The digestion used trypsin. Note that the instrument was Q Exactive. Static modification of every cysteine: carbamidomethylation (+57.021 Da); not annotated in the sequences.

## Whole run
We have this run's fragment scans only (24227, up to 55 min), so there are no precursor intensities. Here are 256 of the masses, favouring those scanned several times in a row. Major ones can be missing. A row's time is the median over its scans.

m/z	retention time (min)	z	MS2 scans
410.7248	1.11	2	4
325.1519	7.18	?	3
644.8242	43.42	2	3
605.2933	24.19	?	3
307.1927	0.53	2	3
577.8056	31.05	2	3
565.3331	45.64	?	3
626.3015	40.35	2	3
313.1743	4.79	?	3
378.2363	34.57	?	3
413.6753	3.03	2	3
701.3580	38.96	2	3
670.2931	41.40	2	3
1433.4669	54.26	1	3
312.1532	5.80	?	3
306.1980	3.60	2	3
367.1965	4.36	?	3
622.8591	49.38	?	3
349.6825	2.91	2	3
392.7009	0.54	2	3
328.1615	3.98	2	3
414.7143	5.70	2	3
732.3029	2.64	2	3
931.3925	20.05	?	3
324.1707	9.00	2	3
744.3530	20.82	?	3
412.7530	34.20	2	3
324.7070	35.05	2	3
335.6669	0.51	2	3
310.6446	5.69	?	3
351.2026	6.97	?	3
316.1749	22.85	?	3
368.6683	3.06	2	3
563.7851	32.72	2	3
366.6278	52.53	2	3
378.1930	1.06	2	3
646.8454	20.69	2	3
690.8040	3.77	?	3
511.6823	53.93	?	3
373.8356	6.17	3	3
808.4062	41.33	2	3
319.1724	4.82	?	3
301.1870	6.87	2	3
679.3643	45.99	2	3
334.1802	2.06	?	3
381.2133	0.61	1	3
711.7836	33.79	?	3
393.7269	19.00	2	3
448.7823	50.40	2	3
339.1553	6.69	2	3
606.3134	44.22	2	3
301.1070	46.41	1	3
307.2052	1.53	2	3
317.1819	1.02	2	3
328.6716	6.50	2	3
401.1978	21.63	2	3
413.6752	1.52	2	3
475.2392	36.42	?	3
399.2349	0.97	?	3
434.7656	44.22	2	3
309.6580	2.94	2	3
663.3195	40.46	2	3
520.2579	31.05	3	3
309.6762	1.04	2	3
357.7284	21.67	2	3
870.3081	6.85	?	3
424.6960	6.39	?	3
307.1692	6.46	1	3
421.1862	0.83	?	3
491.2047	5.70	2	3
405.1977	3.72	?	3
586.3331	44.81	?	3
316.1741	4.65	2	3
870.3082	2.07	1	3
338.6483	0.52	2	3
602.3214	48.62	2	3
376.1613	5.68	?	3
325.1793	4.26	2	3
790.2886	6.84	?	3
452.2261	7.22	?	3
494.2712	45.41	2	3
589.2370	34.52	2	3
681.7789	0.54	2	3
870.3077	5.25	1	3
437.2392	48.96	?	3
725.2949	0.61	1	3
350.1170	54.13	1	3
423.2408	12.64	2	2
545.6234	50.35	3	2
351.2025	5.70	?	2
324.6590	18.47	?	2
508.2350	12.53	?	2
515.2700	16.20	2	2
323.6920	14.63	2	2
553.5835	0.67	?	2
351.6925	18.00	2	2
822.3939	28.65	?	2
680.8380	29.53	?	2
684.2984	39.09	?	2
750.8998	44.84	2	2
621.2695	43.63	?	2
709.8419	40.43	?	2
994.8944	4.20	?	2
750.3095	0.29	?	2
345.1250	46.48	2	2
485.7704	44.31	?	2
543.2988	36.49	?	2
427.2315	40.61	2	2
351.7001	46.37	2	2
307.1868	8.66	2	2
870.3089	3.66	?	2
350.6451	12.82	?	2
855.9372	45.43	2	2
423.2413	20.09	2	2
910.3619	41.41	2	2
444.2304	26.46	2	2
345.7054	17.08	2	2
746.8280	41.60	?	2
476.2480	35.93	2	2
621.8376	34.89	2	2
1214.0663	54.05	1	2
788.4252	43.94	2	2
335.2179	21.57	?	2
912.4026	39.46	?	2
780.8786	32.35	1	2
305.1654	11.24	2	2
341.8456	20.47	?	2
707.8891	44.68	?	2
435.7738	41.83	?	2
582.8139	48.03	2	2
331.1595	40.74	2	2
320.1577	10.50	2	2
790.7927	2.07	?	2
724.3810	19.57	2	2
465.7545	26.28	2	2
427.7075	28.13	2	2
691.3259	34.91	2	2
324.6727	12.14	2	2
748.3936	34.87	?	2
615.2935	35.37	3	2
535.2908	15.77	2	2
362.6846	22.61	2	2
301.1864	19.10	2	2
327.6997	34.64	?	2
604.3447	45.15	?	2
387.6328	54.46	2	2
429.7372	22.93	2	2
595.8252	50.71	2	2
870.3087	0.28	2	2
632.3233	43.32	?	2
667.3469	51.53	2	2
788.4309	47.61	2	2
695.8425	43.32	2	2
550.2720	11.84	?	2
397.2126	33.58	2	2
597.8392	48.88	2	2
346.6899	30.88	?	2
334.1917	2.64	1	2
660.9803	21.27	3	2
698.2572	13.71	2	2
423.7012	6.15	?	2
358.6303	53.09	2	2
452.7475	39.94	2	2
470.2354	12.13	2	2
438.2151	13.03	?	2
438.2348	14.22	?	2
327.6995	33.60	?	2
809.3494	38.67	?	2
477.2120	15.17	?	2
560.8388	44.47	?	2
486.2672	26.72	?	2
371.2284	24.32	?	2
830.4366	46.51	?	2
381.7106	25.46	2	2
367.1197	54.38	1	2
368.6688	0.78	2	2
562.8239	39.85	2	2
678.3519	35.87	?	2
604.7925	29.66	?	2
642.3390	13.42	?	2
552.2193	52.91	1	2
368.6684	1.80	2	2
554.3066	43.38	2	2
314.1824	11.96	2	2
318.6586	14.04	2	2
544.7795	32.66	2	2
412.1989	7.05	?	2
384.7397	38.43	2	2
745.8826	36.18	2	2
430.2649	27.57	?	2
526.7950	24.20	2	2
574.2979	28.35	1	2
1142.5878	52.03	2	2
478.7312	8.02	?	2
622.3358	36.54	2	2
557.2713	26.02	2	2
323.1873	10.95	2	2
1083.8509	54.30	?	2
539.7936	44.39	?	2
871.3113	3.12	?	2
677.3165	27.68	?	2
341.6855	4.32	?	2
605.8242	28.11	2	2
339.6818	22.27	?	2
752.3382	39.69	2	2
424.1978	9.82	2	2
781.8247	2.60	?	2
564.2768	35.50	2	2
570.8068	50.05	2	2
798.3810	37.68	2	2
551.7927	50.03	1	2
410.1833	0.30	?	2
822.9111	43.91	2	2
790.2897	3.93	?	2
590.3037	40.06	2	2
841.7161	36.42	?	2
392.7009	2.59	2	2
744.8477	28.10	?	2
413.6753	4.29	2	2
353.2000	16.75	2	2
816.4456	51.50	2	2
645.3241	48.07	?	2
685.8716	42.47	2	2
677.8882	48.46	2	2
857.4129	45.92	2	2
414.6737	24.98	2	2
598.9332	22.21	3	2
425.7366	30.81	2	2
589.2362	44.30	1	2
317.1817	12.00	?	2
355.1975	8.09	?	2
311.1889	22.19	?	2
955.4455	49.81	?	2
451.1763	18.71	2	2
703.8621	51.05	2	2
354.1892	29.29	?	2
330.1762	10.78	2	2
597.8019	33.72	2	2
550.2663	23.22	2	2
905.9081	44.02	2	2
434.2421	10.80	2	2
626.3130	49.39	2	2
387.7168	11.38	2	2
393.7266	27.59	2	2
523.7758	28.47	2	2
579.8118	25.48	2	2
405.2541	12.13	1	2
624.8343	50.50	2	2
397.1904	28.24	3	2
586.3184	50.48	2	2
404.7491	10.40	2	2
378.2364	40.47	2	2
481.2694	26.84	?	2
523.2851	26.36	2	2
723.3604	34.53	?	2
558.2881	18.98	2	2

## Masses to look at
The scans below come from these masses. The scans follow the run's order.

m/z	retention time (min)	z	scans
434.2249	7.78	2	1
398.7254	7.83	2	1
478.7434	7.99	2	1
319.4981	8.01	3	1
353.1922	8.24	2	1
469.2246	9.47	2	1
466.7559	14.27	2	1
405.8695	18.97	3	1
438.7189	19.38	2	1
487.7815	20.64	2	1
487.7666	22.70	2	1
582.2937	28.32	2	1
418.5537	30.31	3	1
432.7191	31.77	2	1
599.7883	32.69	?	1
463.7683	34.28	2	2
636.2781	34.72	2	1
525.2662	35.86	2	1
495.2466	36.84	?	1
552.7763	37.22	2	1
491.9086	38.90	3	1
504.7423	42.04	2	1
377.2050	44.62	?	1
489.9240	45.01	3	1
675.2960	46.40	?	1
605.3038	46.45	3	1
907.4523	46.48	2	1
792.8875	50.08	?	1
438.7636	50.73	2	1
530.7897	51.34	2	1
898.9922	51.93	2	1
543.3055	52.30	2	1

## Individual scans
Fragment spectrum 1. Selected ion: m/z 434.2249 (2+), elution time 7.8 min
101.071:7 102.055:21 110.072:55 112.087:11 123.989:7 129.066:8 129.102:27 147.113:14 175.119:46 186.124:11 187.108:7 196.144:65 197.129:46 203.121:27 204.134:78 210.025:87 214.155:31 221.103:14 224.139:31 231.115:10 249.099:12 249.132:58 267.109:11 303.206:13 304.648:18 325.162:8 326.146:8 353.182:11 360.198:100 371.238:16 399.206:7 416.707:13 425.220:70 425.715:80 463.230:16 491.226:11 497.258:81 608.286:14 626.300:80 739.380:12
Fragment annotation: y1 +R 175.119, y3 +GQ 360.198, y4 +H 497.258, y4^2 249.132, y5 +E 626.300, y6 +L 739.380, y5-18 608.286, y5-18^2 304.648, b2-18 224.139, b3-18 353.182, b4-17 491.226, a1 101.071, a2 214.155, p-18^2 425.220, p-17^2 425.715, internal EH-18 249.099, internal EH 267.109, E immonium 102.055, H immonium 110.072, R-17 immonium 112.087
Peptide call: QLEHGQR (0.99)

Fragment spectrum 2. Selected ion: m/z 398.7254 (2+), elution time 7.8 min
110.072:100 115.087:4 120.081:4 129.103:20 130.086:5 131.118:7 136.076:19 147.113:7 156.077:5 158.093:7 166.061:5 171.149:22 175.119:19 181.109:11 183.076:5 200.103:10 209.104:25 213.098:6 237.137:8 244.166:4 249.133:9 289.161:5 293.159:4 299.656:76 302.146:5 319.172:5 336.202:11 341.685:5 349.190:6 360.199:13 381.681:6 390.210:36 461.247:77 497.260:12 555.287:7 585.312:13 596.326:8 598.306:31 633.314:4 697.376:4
Fragment annotation: y1 +R 175.119, y3 +SG 319.172, y4 +A 390.210, y5 +A 461.247, y6 +H 598.306, y6^2 299.656, y7 +V 697.376, y7^2 349.190, b3 +VVH 336.202, y1-17 158.093, y3-17 302.146, a2 171.149, internal HA-28 181.109, internal HA 209.104, internal VH 237.137, H immonium 110.072
Peptide call: VVHAASGR (0.95)

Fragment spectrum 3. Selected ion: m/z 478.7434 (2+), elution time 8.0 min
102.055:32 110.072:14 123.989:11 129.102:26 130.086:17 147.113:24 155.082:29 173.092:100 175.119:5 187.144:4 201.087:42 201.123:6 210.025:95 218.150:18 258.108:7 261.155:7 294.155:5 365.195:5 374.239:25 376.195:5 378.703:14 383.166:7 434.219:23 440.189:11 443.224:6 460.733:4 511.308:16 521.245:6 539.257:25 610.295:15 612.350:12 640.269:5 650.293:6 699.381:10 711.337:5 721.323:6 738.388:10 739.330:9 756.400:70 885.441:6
Fragment annotation: y1 +K 147.113, y2 +A 218.150, y4 +GV 374.239, y6 +TH 612.350, y7 +S 699.381, y8 +G 756.400, y8^2 378.703, y9 +E 885.441, y9^2 443.224, b2 +AE 201.087, b3 +G 258.108, b7 640.269, b8 +V 739.330, y1-18 129.102, y1-17 130.086, y2-17 201.123, y8-18 738.388, y9-18^2 434.219, b8-18 721.323, a2 173.092, internal HGV 294.155, internal HGVA 365.195, internal GSTH 383.166, E immonium 102.055, H immonium 110.072
Peptide call: AEGSTHGVAK (0.99)

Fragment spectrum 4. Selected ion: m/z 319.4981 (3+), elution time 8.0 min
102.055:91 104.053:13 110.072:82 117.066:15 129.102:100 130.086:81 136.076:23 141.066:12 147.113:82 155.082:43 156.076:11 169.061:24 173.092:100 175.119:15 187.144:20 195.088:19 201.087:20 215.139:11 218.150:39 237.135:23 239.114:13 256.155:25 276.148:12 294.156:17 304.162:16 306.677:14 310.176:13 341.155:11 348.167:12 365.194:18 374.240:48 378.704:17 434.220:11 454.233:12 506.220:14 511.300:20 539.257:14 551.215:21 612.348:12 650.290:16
Same neutral mass as scan 3, in a different charge state and at about the same time. The peaks in common include that scan's b2, y1, y2, y4, y6 and y8^2.
Fragment annotation: y1 +K 147.113, y2 +A 218.150, y4 +GV 374.240, y5 +H 511.300, y5^2 256.155, y6 +T 612.348, y6^2 306.677, y8^2 +GS 378.704, b2 +AE 201.087, y1-18 129.102, y1-17 130.086, y9-18^2 434.220, a2 173.092, internal HG 195.088, internal TH 239.114, internal HGV 294.156, internal HGVA 365.194, E immonium 102.055, H immonium 110.072
Peptide call: AEGSTHGVAK (0.99)

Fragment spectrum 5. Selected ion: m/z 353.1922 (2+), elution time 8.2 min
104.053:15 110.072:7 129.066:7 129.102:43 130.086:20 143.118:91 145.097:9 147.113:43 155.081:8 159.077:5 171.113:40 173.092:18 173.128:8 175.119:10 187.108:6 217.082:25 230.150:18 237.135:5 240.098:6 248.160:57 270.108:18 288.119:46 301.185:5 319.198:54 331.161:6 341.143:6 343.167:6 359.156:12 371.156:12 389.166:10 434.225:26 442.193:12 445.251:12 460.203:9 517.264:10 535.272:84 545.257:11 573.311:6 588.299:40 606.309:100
Fragment annotation: y1 +K 147.113, y2 +T 248.160, y3 +A 319.198, y4 +D 434.225, y5 +T 535.272, y6 +A 606.309, b2 +VA 171.113, y1-18 129.102, y1-17 130.086, y2-18 230.150, y3-18 301.185, y5-18 517.264, y6-18 588.299, a2 143.118, internal AT-28 145.097, internal AT-18 155.081, internal AT 173.092, internal TD 217.082, internal ATD-18 270.108, internal ATD 288.119, internal ATDA 359.156, internal TDAT 389.166
Peptide call: VATDATK (0.99)

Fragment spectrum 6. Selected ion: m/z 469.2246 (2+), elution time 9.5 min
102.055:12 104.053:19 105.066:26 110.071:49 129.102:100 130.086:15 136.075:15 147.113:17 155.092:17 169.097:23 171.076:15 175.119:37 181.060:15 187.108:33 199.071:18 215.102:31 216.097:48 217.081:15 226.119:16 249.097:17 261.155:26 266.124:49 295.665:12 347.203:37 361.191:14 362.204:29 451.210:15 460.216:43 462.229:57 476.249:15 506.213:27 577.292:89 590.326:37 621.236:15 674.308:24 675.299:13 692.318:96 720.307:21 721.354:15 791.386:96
Fragment annotation: y1 +R 175.119, y3 +TA 347.203, y4 +D 462.229, y5 +K 590.326, y5^2 295.665, b2 +ES 217.081, b2-18 199.071, a1 102.055, p-18^2 460.216, M immonium 104.053
Peptide call: ESMKDTAR (0.99)

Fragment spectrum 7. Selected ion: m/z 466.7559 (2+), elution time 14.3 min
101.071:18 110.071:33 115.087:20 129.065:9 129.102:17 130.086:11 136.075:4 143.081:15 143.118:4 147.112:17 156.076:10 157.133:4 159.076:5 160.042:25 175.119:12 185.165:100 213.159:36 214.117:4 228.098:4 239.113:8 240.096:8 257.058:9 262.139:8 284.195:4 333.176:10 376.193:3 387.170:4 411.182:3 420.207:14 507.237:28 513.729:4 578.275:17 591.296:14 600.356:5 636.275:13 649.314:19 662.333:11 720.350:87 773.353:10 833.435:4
Fragment annotation: y1 +K 147.112, y2 +D 262.139, y3 +A 333.176, y4 +S 420.207, y5 +S 507.237, y6 +A 578.275, y7 +A 649.314, y8 +A 720.350, y9 +I 833.435, b2 +VI 213.159, b3 +A 284.195, y1-18 129.102, y1-17 130.086, a2 185.165, internal AA-28 115.087, internal AA 143.081, internal AS 159.076, internal AAA 214.117
Peptide call: VIAAASSADK (0.99)

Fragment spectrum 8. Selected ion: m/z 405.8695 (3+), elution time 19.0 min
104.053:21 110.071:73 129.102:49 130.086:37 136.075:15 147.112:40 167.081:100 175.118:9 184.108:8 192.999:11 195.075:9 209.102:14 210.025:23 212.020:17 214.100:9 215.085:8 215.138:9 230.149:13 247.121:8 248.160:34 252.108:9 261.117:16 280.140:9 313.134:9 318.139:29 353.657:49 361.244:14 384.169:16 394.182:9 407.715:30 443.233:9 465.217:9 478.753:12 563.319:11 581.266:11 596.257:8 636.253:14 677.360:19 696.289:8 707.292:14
Fragment annotation: y1 +K 147.112, y2 +T 248.160, y3 +L 361.244, y5 +AM 563.319, y6 +N 677.360, y7^2 +H 407.715, y8^2 +A 443.233, y9^2 +A 478.753, y1-18 129.102, y1-17 130.086, y2-18 230.149, b3-18 313.134, b4-18 384.169, b5-18^2 261.117, b6-17 636.253, b6-18^2 318.139, b7-17 707.292, b7-18^2 353.657, internal AH 209.102, internal LT 215.138, internal HN 252.108, internal AAH 280.140, internal AAHN 394.182, M immonium 104.053, H immonium 110.071
Peptide call: QMAAHNAMLTK (0.99)

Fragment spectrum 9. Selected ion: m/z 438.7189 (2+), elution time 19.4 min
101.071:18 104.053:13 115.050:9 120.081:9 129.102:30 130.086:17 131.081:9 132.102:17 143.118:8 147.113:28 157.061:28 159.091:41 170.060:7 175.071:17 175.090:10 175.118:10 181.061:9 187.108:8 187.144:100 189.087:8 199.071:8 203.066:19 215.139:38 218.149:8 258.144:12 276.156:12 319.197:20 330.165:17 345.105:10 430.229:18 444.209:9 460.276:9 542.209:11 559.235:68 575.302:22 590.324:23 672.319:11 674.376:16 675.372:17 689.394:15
Fragment annotation: -
Peptide call: no peptide assigned

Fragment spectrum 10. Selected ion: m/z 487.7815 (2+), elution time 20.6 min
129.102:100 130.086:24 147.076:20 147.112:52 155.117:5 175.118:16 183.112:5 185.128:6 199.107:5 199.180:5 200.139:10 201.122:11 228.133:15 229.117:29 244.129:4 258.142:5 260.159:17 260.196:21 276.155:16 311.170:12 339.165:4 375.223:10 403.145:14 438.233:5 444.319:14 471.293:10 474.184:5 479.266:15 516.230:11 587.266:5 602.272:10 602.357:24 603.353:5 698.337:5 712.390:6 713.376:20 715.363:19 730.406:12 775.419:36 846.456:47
Fragment annotation: y1 +K 147.112, y2 +L 260.196, y4 +AL 444.319, y7 +SED 775.419, y8 +A 846.456, b2 +KA 200.139, b6 602.272, b7 +L 715.363, y1-18 129.102, y1-17 130.086, b2-17 183.112, b7-17 698.337, p-17^2 479.266, internal ASED 403.145
Peptide call: KASEDALLK (0.99)

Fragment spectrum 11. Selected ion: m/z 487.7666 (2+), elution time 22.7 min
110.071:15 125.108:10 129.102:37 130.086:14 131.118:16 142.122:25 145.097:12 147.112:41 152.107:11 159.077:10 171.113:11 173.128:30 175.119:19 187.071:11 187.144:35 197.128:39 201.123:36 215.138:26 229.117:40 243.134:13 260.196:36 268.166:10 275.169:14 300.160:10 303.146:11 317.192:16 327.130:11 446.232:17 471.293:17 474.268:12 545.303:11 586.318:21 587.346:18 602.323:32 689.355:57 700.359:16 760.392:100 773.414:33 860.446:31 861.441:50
Fragment annotation: y1 +K 147.112, y3 +AG 275.169, y5 +AQ 474.268, y6 +L 587.346, y8 +GE 773.414, y9 +S 860.446, b2 +LS 201.123, y1-18 129.102, y1-17 130.086, a2 173.128
Peptide call: LSGELAQAGK picked at isotope +1 (0.90)

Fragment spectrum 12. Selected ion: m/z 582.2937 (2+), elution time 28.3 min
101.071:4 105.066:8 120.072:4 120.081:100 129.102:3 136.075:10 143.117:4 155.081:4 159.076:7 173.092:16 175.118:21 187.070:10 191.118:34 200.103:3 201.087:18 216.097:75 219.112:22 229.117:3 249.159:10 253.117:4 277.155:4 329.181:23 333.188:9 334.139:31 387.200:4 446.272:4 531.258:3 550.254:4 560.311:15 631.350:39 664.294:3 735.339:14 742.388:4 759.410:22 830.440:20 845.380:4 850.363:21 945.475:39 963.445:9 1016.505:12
Fragment annotation: y1 +R 175.118, y3 +SA 333.188, y4 +I 446.272, y5 +N 560.311, y6 +A 631.350, y7 +Q 759.410, y8 +A 830.440, y9 +D 945.475, y10 +A 1016.505, b2 +FA 219.112, b3 +D 334.139, y7-17 742.388, a2 191.118, internal SA 159.076, internal AD 187.070, internal AQ 200.103, Q immonium 101.071, F immonium 120.081
Peptide call: FADAQANISAR (0.99)

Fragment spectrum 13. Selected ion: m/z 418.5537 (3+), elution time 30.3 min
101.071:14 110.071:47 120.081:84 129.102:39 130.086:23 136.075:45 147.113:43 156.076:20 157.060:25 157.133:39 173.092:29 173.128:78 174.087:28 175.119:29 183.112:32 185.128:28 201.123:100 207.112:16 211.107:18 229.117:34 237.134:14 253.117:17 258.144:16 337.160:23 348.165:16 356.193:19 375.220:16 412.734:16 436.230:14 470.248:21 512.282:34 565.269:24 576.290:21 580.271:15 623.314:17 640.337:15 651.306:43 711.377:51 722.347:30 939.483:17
Fragment annotation: y1 +K 147.113, y3 +VE 375.220, y4 +H 512.282, y5 +Q 640.337, y6 +A 711.377, y6^2 356.193, y7^2 +L 412.734, y8 +D 939.483, y8^2 470.248, y1-18 129.102, y1-17 130.086, y2-18 258.144, y5-17 623.314, a2 174.087, internal AQH 337.160, internal AQHV 436.230, Q immonium 101.071, H immonium 110.071
Peptide call: NSLDLAQHVEK (0.99)

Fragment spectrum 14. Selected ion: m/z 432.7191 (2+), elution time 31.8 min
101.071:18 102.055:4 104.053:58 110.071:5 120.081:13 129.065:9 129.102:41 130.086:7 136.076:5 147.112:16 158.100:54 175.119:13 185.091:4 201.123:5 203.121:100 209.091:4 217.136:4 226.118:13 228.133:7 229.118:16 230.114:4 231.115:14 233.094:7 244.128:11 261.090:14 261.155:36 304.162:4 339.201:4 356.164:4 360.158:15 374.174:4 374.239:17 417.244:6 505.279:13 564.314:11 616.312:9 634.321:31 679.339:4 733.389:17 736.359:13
Fragment annotation: y1 +K 147.112, y2 +N 261.155, y3 +L 374.239, y4 +M 505.279, y5 +E 634.321, y6 +V 733.389, b2 +MV 231.115, b3 +E 360.158, y1-18 129.102, y1-17 130.086, y2-17 244.128, y5-18 616.312, a2 203.121, internal VE-28 201.123, internal LN 228.133, internal VE 229.118, internal EM-28 233.094, internal EM 261.090, internal EML-18 356.164, internal EML 374.174, E immonium 102.055, M immonium 104.053
Peptide call: MVEMLNK (0.99)

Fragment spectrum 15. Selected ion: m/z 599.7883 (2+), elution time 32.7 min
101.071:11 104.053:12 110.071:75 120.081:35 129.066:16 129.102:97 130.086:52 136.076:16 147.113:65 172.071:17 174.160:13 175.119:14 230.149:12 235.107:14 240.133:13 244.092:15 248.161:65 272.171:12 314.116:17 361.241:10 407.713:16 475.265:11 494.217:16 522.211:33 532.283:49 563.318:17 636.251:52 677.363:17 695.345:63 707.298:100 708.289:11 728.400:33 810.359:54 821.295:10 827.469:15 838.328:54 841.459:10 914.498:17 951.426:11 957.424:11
Compared with scan 8, this peptide measures about 17.02 Da lighter. Shared peaks include that scan's y1, y2, y3, y5, y6 and y7^2.
Fragment annotation: y1 +K 147.113, y2 +T 248.161, y3 +L 361.241, y5 +AM 563.318, y6 +N 677.363, y7^2 +H 407.713, b3 +[-17.0265]-QMA 314.116, b5 +AH 522.211, b6 +N 636.251, b7 +A 707.298, b8 +M 838.328, b9 +L 951.426, y1-18 129.102, y1-17 130.086, y2-18 230.149, y4-17 475.265, b8-17 821.295, a5 494.217, Q immonium 101.071, M immonium 104.053, H immonium 110.071
Peptide call: [-17.0265]-QMAAHNAMLTK (0.99)

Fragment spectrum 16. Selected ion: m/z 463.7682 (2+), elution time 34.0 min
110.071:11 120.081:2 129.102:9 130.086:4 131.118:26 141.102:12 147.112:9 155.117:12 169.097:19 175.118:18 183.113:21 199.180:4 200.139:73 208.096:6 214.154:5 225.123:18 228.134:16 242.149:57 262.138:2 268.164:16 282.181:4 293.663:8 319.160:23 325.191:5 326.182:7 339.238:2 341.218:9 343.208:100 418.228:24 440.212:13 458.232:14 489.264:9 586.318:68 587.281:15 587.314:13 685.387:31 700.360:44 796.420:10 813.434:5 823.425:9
Fragment annotation: y1 +K 147.112, y2 +D 262.138, y3 +G 319.160, y4 +V 418.228, y5 +A 489.264, y6 +P 586.318, y6^2 293.663, y7 +V 685.387, b2 +IQ 242.149, b3 +V 341.218, y1-18 129.102, y1-17 130.086, y8-17 796.420, b2-17 225.123, a2 214.154, internal AVG 228.134, internal VPA 268.164, internal PAVGD 440.212
Peptide call: IQVPAVGDK (0.99)

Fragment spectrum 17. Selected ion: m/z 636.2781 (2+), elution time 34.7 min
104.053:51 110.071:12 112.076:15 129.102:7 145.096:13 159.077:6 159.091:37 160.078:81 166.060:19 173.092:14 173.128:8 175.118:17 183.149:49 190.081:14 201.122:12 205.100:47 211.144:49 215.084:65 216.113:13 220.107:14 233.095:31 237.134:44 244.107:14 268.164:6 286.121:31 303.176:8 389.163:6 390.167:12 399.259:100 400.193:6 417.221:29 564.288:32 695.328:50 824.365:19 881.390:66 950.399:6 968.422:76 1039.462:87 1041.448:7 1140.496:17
Fragment annotation: y1 +R 175.118, y2 +Q 303.176, y3 +N 417.221, y4 +F 564.288, y5 +M 695.328, y6 +E 824.365, y7 +G 881.390, y8 +S 968.422, y9 +A 1039.462, y10 +T 1140.496, b2 +MT 233.095, y3-17 400.193, y8-18 950.399, b2-18 215.084, b3-18 286.121, a2 205.100, internal TA-28 145.096, internal AS 159.077, internal TA 173.092, M immonium 104.053
Peptide call: MTASGEMFNQR (0.99)

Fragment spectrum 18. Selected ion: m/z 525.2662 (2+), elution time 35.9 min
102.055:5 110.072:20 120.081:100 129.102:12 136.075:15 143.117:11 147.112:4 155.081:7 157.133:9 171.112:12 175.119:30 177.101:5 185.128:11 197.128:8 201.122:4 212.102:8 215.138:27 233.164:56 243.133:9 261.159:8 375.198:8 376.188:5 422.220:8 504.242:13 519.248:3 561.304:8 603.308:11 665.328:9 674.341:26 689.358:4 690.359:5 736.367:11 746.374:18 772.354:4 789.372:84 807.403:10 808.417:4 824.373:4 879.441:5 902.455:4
Fragment annotation: y1 +R 175.119, y3 +AE 375.198, y4 +E 504.242, y5 +V 603.308, y6 +A 674.341, y7 +D 789.372, y8 +I 902.455, b2 +FI 261.159, b3 +D 376.188, b7 746.374, a2 233.164, internal AV-28 143.117, internal AV 171.112, E immonium 102.055, F immonium 120.081
Peptide call: FIDAVEAER (0.99)

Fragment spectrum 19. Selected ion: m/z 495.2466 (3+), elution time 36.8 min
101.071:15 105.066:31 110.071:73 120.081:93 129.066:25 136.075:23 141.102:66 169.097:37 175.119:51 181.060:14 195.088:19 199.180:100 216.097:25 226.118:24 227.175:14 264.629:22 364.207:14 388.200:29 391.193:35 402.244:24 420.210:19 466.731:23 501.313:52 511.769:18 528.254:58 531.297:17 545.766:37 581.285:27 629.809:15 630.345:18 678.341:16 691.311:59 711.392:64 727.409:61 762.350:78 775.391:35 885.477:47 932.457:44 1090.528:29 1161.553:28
Fragment annotation: y1 +R 175.119, y3 +NI 402.244, y4 +V 501.313, y6 +PE 727.409, y6^2 364.207, y8 +GT 885.477, y9^2 +H 511.769, y12^2 +FGE 678.341, b2 +AG 129.066, a2 101.071, H immonium 110.071, F immonium 120.081
Peptide call: AGFGEHGTPEVNIR (0.99)
Another precursor seems to contribute: LIPAGTGLAYHSER/3 at m/z 495.60, with b2 227.175, y3 391.193, y4 528.254, y5 691.311, y6 762.350, y8 932.457, y10 1090.528

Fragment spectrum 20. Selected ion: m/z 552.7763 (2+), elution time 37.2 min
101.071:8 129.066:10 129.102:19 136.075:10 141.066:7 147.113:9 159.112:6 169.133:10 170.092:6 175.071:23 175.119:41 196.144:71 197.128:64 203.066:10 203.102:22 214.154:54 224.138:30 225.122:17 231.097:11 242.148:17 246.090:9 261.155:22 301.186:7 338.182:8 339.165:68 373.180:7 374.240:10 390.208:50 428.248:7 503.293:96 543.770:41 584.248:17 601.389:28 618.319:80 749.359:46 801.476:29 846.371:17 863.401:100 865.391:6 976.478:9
Fragment annotation: y1 +R 175.119, y3 +SQ 390.208, y4 +L 503.293, y5 +D 618.319, y6 +M 749.359, y7 +N 863.401, y8 +L 976.478, b2 +QL 242.148, y3-17 373.180, y7-17 846.371, b2-18 224.138, b2-17 225.122, b3-18 338.182, b3-17 339.165, b5-18 584.248, a1 101.071, a2 214.154, p-18^2 543.770, internal NM 246.090
Peptide call: QLNMDLSQR (0.99)

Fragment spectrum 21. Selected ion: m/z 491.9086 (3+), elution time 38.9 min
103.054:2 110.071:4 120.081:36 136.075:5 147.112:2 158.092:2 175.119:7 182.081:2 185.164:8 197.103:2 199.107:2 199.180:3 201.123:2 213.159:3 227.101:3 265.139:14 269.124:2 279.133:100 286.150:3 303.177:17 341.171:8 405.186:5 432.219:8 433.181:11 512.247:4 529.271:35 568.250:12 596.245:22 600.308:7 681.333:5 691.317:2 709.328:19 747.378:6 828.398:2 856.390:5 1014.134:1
Fragment annotation: y1 +R 175.119, y2 +Q 303.177, y3 +E 432.219, y4 +P 529.271, y4^2 265.139, y5 +A 600.308, y6 +F 747.378, b2 +EP 227.101, y1-17 158.092, y2-17 286.150, y4-17 512.247, b4-18 433.181, b5-18 596.245, b6-18 709.328, b7-18 856.390, a2 199.107, H immonium 110.071, F immonium 120.081, Y immonium 136.075
Peptide call: EPSHYIFAPEQR (0.99)

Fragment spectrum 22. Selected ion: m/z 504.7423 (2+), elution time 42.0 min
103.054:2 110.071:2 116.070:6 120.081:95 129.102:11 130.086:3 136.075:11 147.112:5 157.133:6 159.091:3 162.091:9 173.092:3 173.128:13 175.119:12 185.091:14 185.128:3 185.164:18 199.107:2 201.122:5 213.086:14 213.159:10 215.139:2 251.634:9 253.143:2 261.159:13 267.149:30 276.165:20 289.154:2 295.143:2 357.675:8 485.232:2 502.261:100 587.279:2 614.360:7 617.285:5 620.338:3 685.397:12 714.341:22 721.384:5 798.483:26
Fragment annotation: y1 +R 175.119, y2 +T 276.165, y4 +PE 502.261, y4^2 251.634, y5 +D 617.285, y6 +P 714.341, y6^2 357.675, b2 +FF 295.143, y4-17 485.232, a2 267.149, internal PD-28 185.091, internal PD 213.086, F immonium 120.081
Peptide call: FFPDPETR (0.95)

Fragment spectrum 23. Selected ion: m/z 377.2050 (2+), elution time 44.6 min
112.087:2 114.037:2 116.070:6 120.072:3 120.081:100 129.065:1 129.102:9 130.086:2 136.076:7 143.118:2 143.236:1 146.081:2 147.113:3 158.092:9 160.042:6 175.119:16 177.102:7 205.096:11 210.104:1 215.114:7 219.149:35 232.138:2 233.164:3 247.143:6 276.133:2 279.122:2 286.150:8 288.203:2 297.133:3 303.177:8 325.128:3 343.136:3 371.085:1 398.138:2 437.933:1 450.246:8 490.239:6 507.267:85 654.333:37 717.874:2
Fragment annotation: y1 +R 175.119, y2 +G 232.138, y3 +A 303.177, y4 +F 450.246, y5 +G 507.267, y6 +F 654.333, b2 +VF 247.143, y1-17 158.092, y2-17 215.114, y5-17 490.239, a2 219.149, internal AG 129.065, internal FG-28 177.102, internal FG 205.096, internal GFA 276.133, R-17 immonium 112.087, F immonium 120.081
Peptide call: VFGFAGR (0.99)

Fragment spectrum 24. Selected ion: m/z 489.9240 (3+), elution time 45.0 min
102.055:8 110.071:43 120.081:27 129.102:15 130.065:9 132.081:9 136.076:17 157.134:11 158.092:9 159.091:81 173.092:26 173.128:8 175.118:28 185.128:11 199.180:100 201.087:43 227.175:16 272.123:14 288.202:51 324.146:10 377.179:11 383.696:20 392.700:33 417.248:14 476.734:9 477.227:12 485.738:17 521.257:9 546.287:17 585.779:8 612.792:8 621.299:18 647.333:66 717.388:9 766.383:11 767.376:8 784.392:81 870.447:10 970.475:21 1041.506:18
Fragment annotation: y1 +R 175.118, y2 +I 288.202, y3 +E 417.248, y4 +E 546.287, y5 +T 647.333, y6 +H 784.392, y6^2 392.700, y7 +W 970.475, y7^2 485.738, y8 +A 1041.506, y8^2 521.257, y9^2 +E 585.779, y10^2 +A 621.299, b2 +LI 227.175, y1-17 158.092, y6-18 766.383, y6-18^2 383.696, y7-18^2 476.734, y7-17^2 477.227, a2 199.180, internal IA-28 157.134, internal AE-28 173.092, internal IA 185.128, internal AE 201.087, internal AEA 272.123, internal WH 324.146, E immonium 102.055, H immonium 110.071, W immonium 159.091
Peptide call: LIAEAWHTEEIR (0.99)

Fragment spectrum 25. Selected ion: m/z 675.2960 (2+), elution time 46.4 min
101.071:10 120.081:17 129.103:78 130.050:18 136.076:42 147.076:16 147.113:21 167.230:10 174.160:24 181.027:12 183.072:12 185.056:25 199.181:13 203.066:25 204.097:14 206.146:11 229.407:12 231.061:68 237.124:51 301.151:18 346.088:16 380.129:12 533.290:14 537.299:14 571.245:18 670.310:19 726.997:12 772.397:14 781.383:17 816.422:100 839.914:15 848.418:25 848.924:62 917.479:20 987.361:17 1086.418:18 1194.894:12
Fragment annotation: y1 +K 147.113, y5 533.290, y7 +PW 816.422, y8 +T 917.479, b2 +DD 231.061, b3 +D 346.088, y1-18 129.103, b10-18 1086.418, a2 203.066
Peptide call: DDDSTPWSEAVK (0.95)

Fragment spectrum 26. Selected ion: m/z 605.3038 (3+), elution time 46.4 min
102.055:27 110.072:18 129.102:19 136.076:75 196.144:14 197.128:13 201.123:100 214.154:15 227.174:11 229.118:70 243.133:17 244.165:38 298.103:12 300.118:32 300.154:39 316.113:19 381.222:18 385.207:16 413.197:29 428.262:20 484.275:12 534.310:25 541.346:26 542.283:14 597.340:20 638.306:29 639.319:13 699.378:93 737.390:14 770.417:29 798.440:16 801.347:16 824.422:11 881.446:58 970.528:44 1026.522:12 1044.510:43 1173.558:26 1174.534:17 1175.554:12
Fragment annotation: y2 +PK 244.165, y3 +H 381.222, y6 +VEQ 737.390, y7 +S 824.422, y8 +G 881.446, y9 +Y 1044.510, y10 +E 1173.558, b2 +VE 229.118, b3 +A 300.154, y1-18 129.102, a2 201.123, internal LL 227.174, internal LE 243.133, internal EAD-18 298.103, internal EAD 316.113, E immonium 102.055, H immonium 110.072, Y immonium 136.076
Peptide call: VEADLLEYGSVEQHPK (0.99)

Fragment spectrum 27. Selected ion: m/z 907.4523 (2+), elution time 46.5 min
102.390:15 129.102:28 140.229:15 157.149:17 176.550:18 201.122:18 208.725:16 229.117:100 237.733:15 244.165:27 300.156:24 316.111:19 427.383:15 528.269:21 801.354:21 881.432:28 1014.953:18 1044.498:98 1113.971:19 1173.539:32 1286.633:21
The same neutral mass as scan 26, in a different charge state and at about the same time. Recurring here: that scan's b2, b3, y2, y8, y9 and y10.
Fragment annotation: y2 +PK 244.165, y8 881.432, y9 +Y 1044.498, y10 +E 1173.539, y11 +L 1286.633, b2 +VE 229.117, b3 +A 300.156, b5 +DL 528.269, y1-18 129.102, a2 201.122, internal EAD 316.111
Peptide call: VEADLLEYGSVEQHPK (0.90)

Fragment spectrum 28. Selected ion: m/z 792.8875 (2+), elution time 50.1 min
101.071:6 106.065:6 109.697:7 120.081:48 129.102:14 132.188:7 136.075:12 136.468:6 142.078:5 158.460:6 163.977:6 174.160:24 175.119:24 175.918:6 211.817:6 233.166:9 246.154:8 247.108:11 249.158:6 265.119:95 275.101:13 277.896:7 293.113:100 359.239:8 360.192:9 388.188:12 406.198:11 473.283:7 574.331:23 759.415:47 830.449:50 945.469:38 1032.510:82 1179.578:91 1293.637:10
Fragment annotation: y1 +R 175.119, y2 +A 246.154, y3 +L 359.239, y4 +N 473.283, y5 +T 574.331, y7 +GQ 759.415, y8 +A 830.449, y9 +D 945.469, y10 +S 1032.510, y11 +F 1179.578, b2 +EY 293.113, b3 +I 406.198, b2-18 275.101, b3-18 388.188, a2 265.119, Q immonium 101.071, F immonium 120.081, Y immonium 136.075
Peptide call: EYIFSDAGQTNLAR (0.99)

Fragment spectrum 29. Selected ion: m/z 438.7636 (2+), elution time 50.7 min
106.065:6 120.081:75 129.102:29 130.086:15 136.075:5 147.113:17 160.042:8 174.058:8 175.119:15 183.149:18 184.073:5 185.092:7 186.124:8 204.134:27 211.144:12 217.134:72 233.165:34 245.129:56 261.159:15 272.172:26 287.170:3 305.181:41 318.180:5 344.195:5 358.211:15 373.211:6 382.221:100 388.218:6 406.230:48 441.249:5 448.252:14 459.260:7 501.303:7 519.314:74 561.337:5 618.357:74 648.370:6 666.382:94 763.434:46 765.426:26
Fragment annotation: y1 +K 147.113, y2 +G 204.134, y3 +T 305.181, y4 +T 406.230, y5 +L 519.314, y6 +F 666.382, y7 +P 763.434, y7^2 382.221, b2 +IP 211.144, b3 +F 358.211, y1-18 129.102, y1-17 130.086, y2-18 186.124, y3-18 287.170, y4-18 388.218, y5-18 501.303, y6-18 648.370, a2 183.149, internal PF-28 217.134, internal FL-28 233.165, internal PF 245.129, internal FL 261.159, internal LTTG 373.211, internal PFLT 459.260, F immonium 120.081
Peptide call: IPFLTTGK (0.99)

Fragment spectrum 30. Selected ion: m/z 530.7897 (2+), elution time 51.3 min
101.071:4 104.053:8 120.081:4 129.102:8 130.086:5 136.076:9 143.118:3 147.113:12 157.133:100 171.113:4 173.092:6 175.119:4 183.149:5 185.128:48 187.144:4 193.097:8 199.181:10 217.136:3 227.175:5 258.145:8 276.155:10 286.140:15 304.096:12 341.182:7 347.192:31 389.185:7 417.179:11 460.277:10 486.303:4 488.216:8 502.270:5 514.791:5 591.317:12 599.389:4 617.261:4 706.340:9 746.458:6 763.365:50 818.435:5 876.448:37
Fragment annotation: y1 +K 147.113, y2 +E 276.155, y3 +A 347.192, y4 +I 460.277, y5 +M 591.317, y6 +D 706.340, y7 +G 763.365, y8 +L 876.448, b2 +AL 185.128, y1-18 129.102, y1-17 130.086, y2-18 258.145, a2 157.133, internal LG-28 143.118, internal LG 171.113, internal LL-28 199.181, internal LL 227.175, internal LGD 286.140, internal GDM 304.096, internal LGDM 417.179, M immonium 104.053
Peptide call: ALLGDMIAEK (0.50); ALLGDMLAEK (0.50)

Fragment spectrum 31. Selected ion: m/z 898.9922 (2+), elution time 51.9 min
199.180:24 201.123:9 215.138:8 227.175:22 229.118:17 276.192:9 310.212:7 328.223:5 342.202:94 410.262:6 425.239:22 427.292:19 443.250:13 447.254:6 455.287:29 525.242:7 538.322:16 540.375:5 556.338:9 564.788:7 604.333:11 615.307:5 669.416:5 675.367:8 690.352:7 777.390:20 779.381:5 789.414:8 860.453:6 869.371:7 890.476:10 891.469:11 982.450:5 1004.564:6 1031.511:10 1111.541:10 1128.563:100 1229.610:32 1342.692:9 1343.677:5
Fragment annotation: y5 604.333, y6 +A 675.367, y7 +N 789.414, y8 +A 860.453, y10 +GN 1031.511, y11 +P 1128.563, y11^2 564.788, y12 +T 1229.610, y12^2 615.307, y13 +L 1342.692, b2 +LI 227.175, b3 +D 342.202, b4 +L 455.287, b6 +LT 669.416, y11-17 1111.541, y15-17^2 777.390, a2 199.180, a4 427.292, p-17^2 890.476, internal ID-28 201.123, internal LT 215.138, internal ID 229.118, internal LLT-18 310.212, internal LLT 328.223, internal DLLT 443.250, internal PGNANA 525.242
Peptide call: LIDLLTPGNANASEQLK (0.99)

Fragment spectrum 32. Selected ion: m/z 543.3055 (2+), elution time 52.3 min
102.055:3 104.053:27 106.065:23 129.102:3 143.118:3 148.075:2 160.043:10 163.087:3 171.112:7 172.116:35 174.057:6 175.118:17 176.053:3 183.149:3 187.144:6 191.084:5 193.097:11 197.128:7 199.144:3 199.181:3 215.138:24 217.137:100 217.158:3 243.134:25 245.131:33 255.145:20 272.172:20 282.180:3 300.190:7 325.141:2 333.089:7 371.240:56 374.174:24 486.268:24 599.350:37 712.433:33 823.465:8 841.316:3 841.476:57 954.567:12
Fragment annotation: y1 +R 175.118, y2 +P 272.172, y3 +V 371.240, y4 +D 486.268, y5 +L 599.350, y6 +I 712.433, y7 +E 841.476, y8 +L 954.567, b2 +ML 245.131, b3 +E 374.174, y2-17 255.145, y7-18 823.465, a2 217.137, internal VP 197.128, internal LE-28 215.138, internal LE 243.134, E immonium 102.055, M immonium 104.053
Peptide call: MLEILDVPR (0.99)

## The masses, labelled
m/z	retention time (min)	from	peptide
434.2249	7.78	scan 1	QLEHGQR
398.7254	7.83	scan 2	VVHAASGR
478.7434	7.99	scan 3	AEGSTHGVAK
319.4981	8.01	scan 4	AEGSTHGVAK
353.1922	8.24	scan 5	VATDATK
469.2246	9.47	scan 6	ESMKDTAR
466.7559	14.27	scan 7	VIAAASSADK
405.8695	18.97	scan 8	QMAAHNAMLTK
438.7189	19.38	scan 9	not assigned
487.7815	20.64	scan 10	KASEDALLK
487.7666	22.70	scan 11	LSGELAQAGK picked at isotope +1
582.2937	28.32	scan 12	FADAQANISAR
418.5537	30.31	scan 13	NSLDLAQHVEK
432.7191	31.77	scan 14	MVEMLNK
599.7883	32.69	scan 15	[-17.0265]-QMAAHNAMLTK
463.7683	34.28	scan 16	IQVPAVGDK
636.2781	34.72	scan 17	MTASGEMFNQR
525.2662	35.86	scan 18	FIDAVEAER
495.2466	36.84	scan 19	AGFGEHGTPEVNIR
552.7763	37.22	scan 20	QLNMDLSQR
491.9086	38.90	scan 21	EPSHYIFAPEQR
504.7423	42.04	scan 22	FFPDPETR
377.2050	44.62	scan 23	VFGFAGR
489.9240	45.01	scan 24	LIAEAWHTEEIR
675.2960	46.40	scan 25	DDDSTPWSEAVK
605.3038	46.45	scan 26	VEADLLEYGSVEQHPK
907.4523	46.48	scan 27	VEADLLEYGSVEQHPK
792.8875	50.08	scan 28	EYIFSDAGQTNLAR
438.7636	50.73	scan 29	IPFLTTGK
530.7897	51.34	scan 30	ALLGDMIAEK (I or L uncertain)
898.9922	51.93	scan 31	LIDLLTPGNANASEQLK
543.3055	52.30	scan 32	MLEILDVPR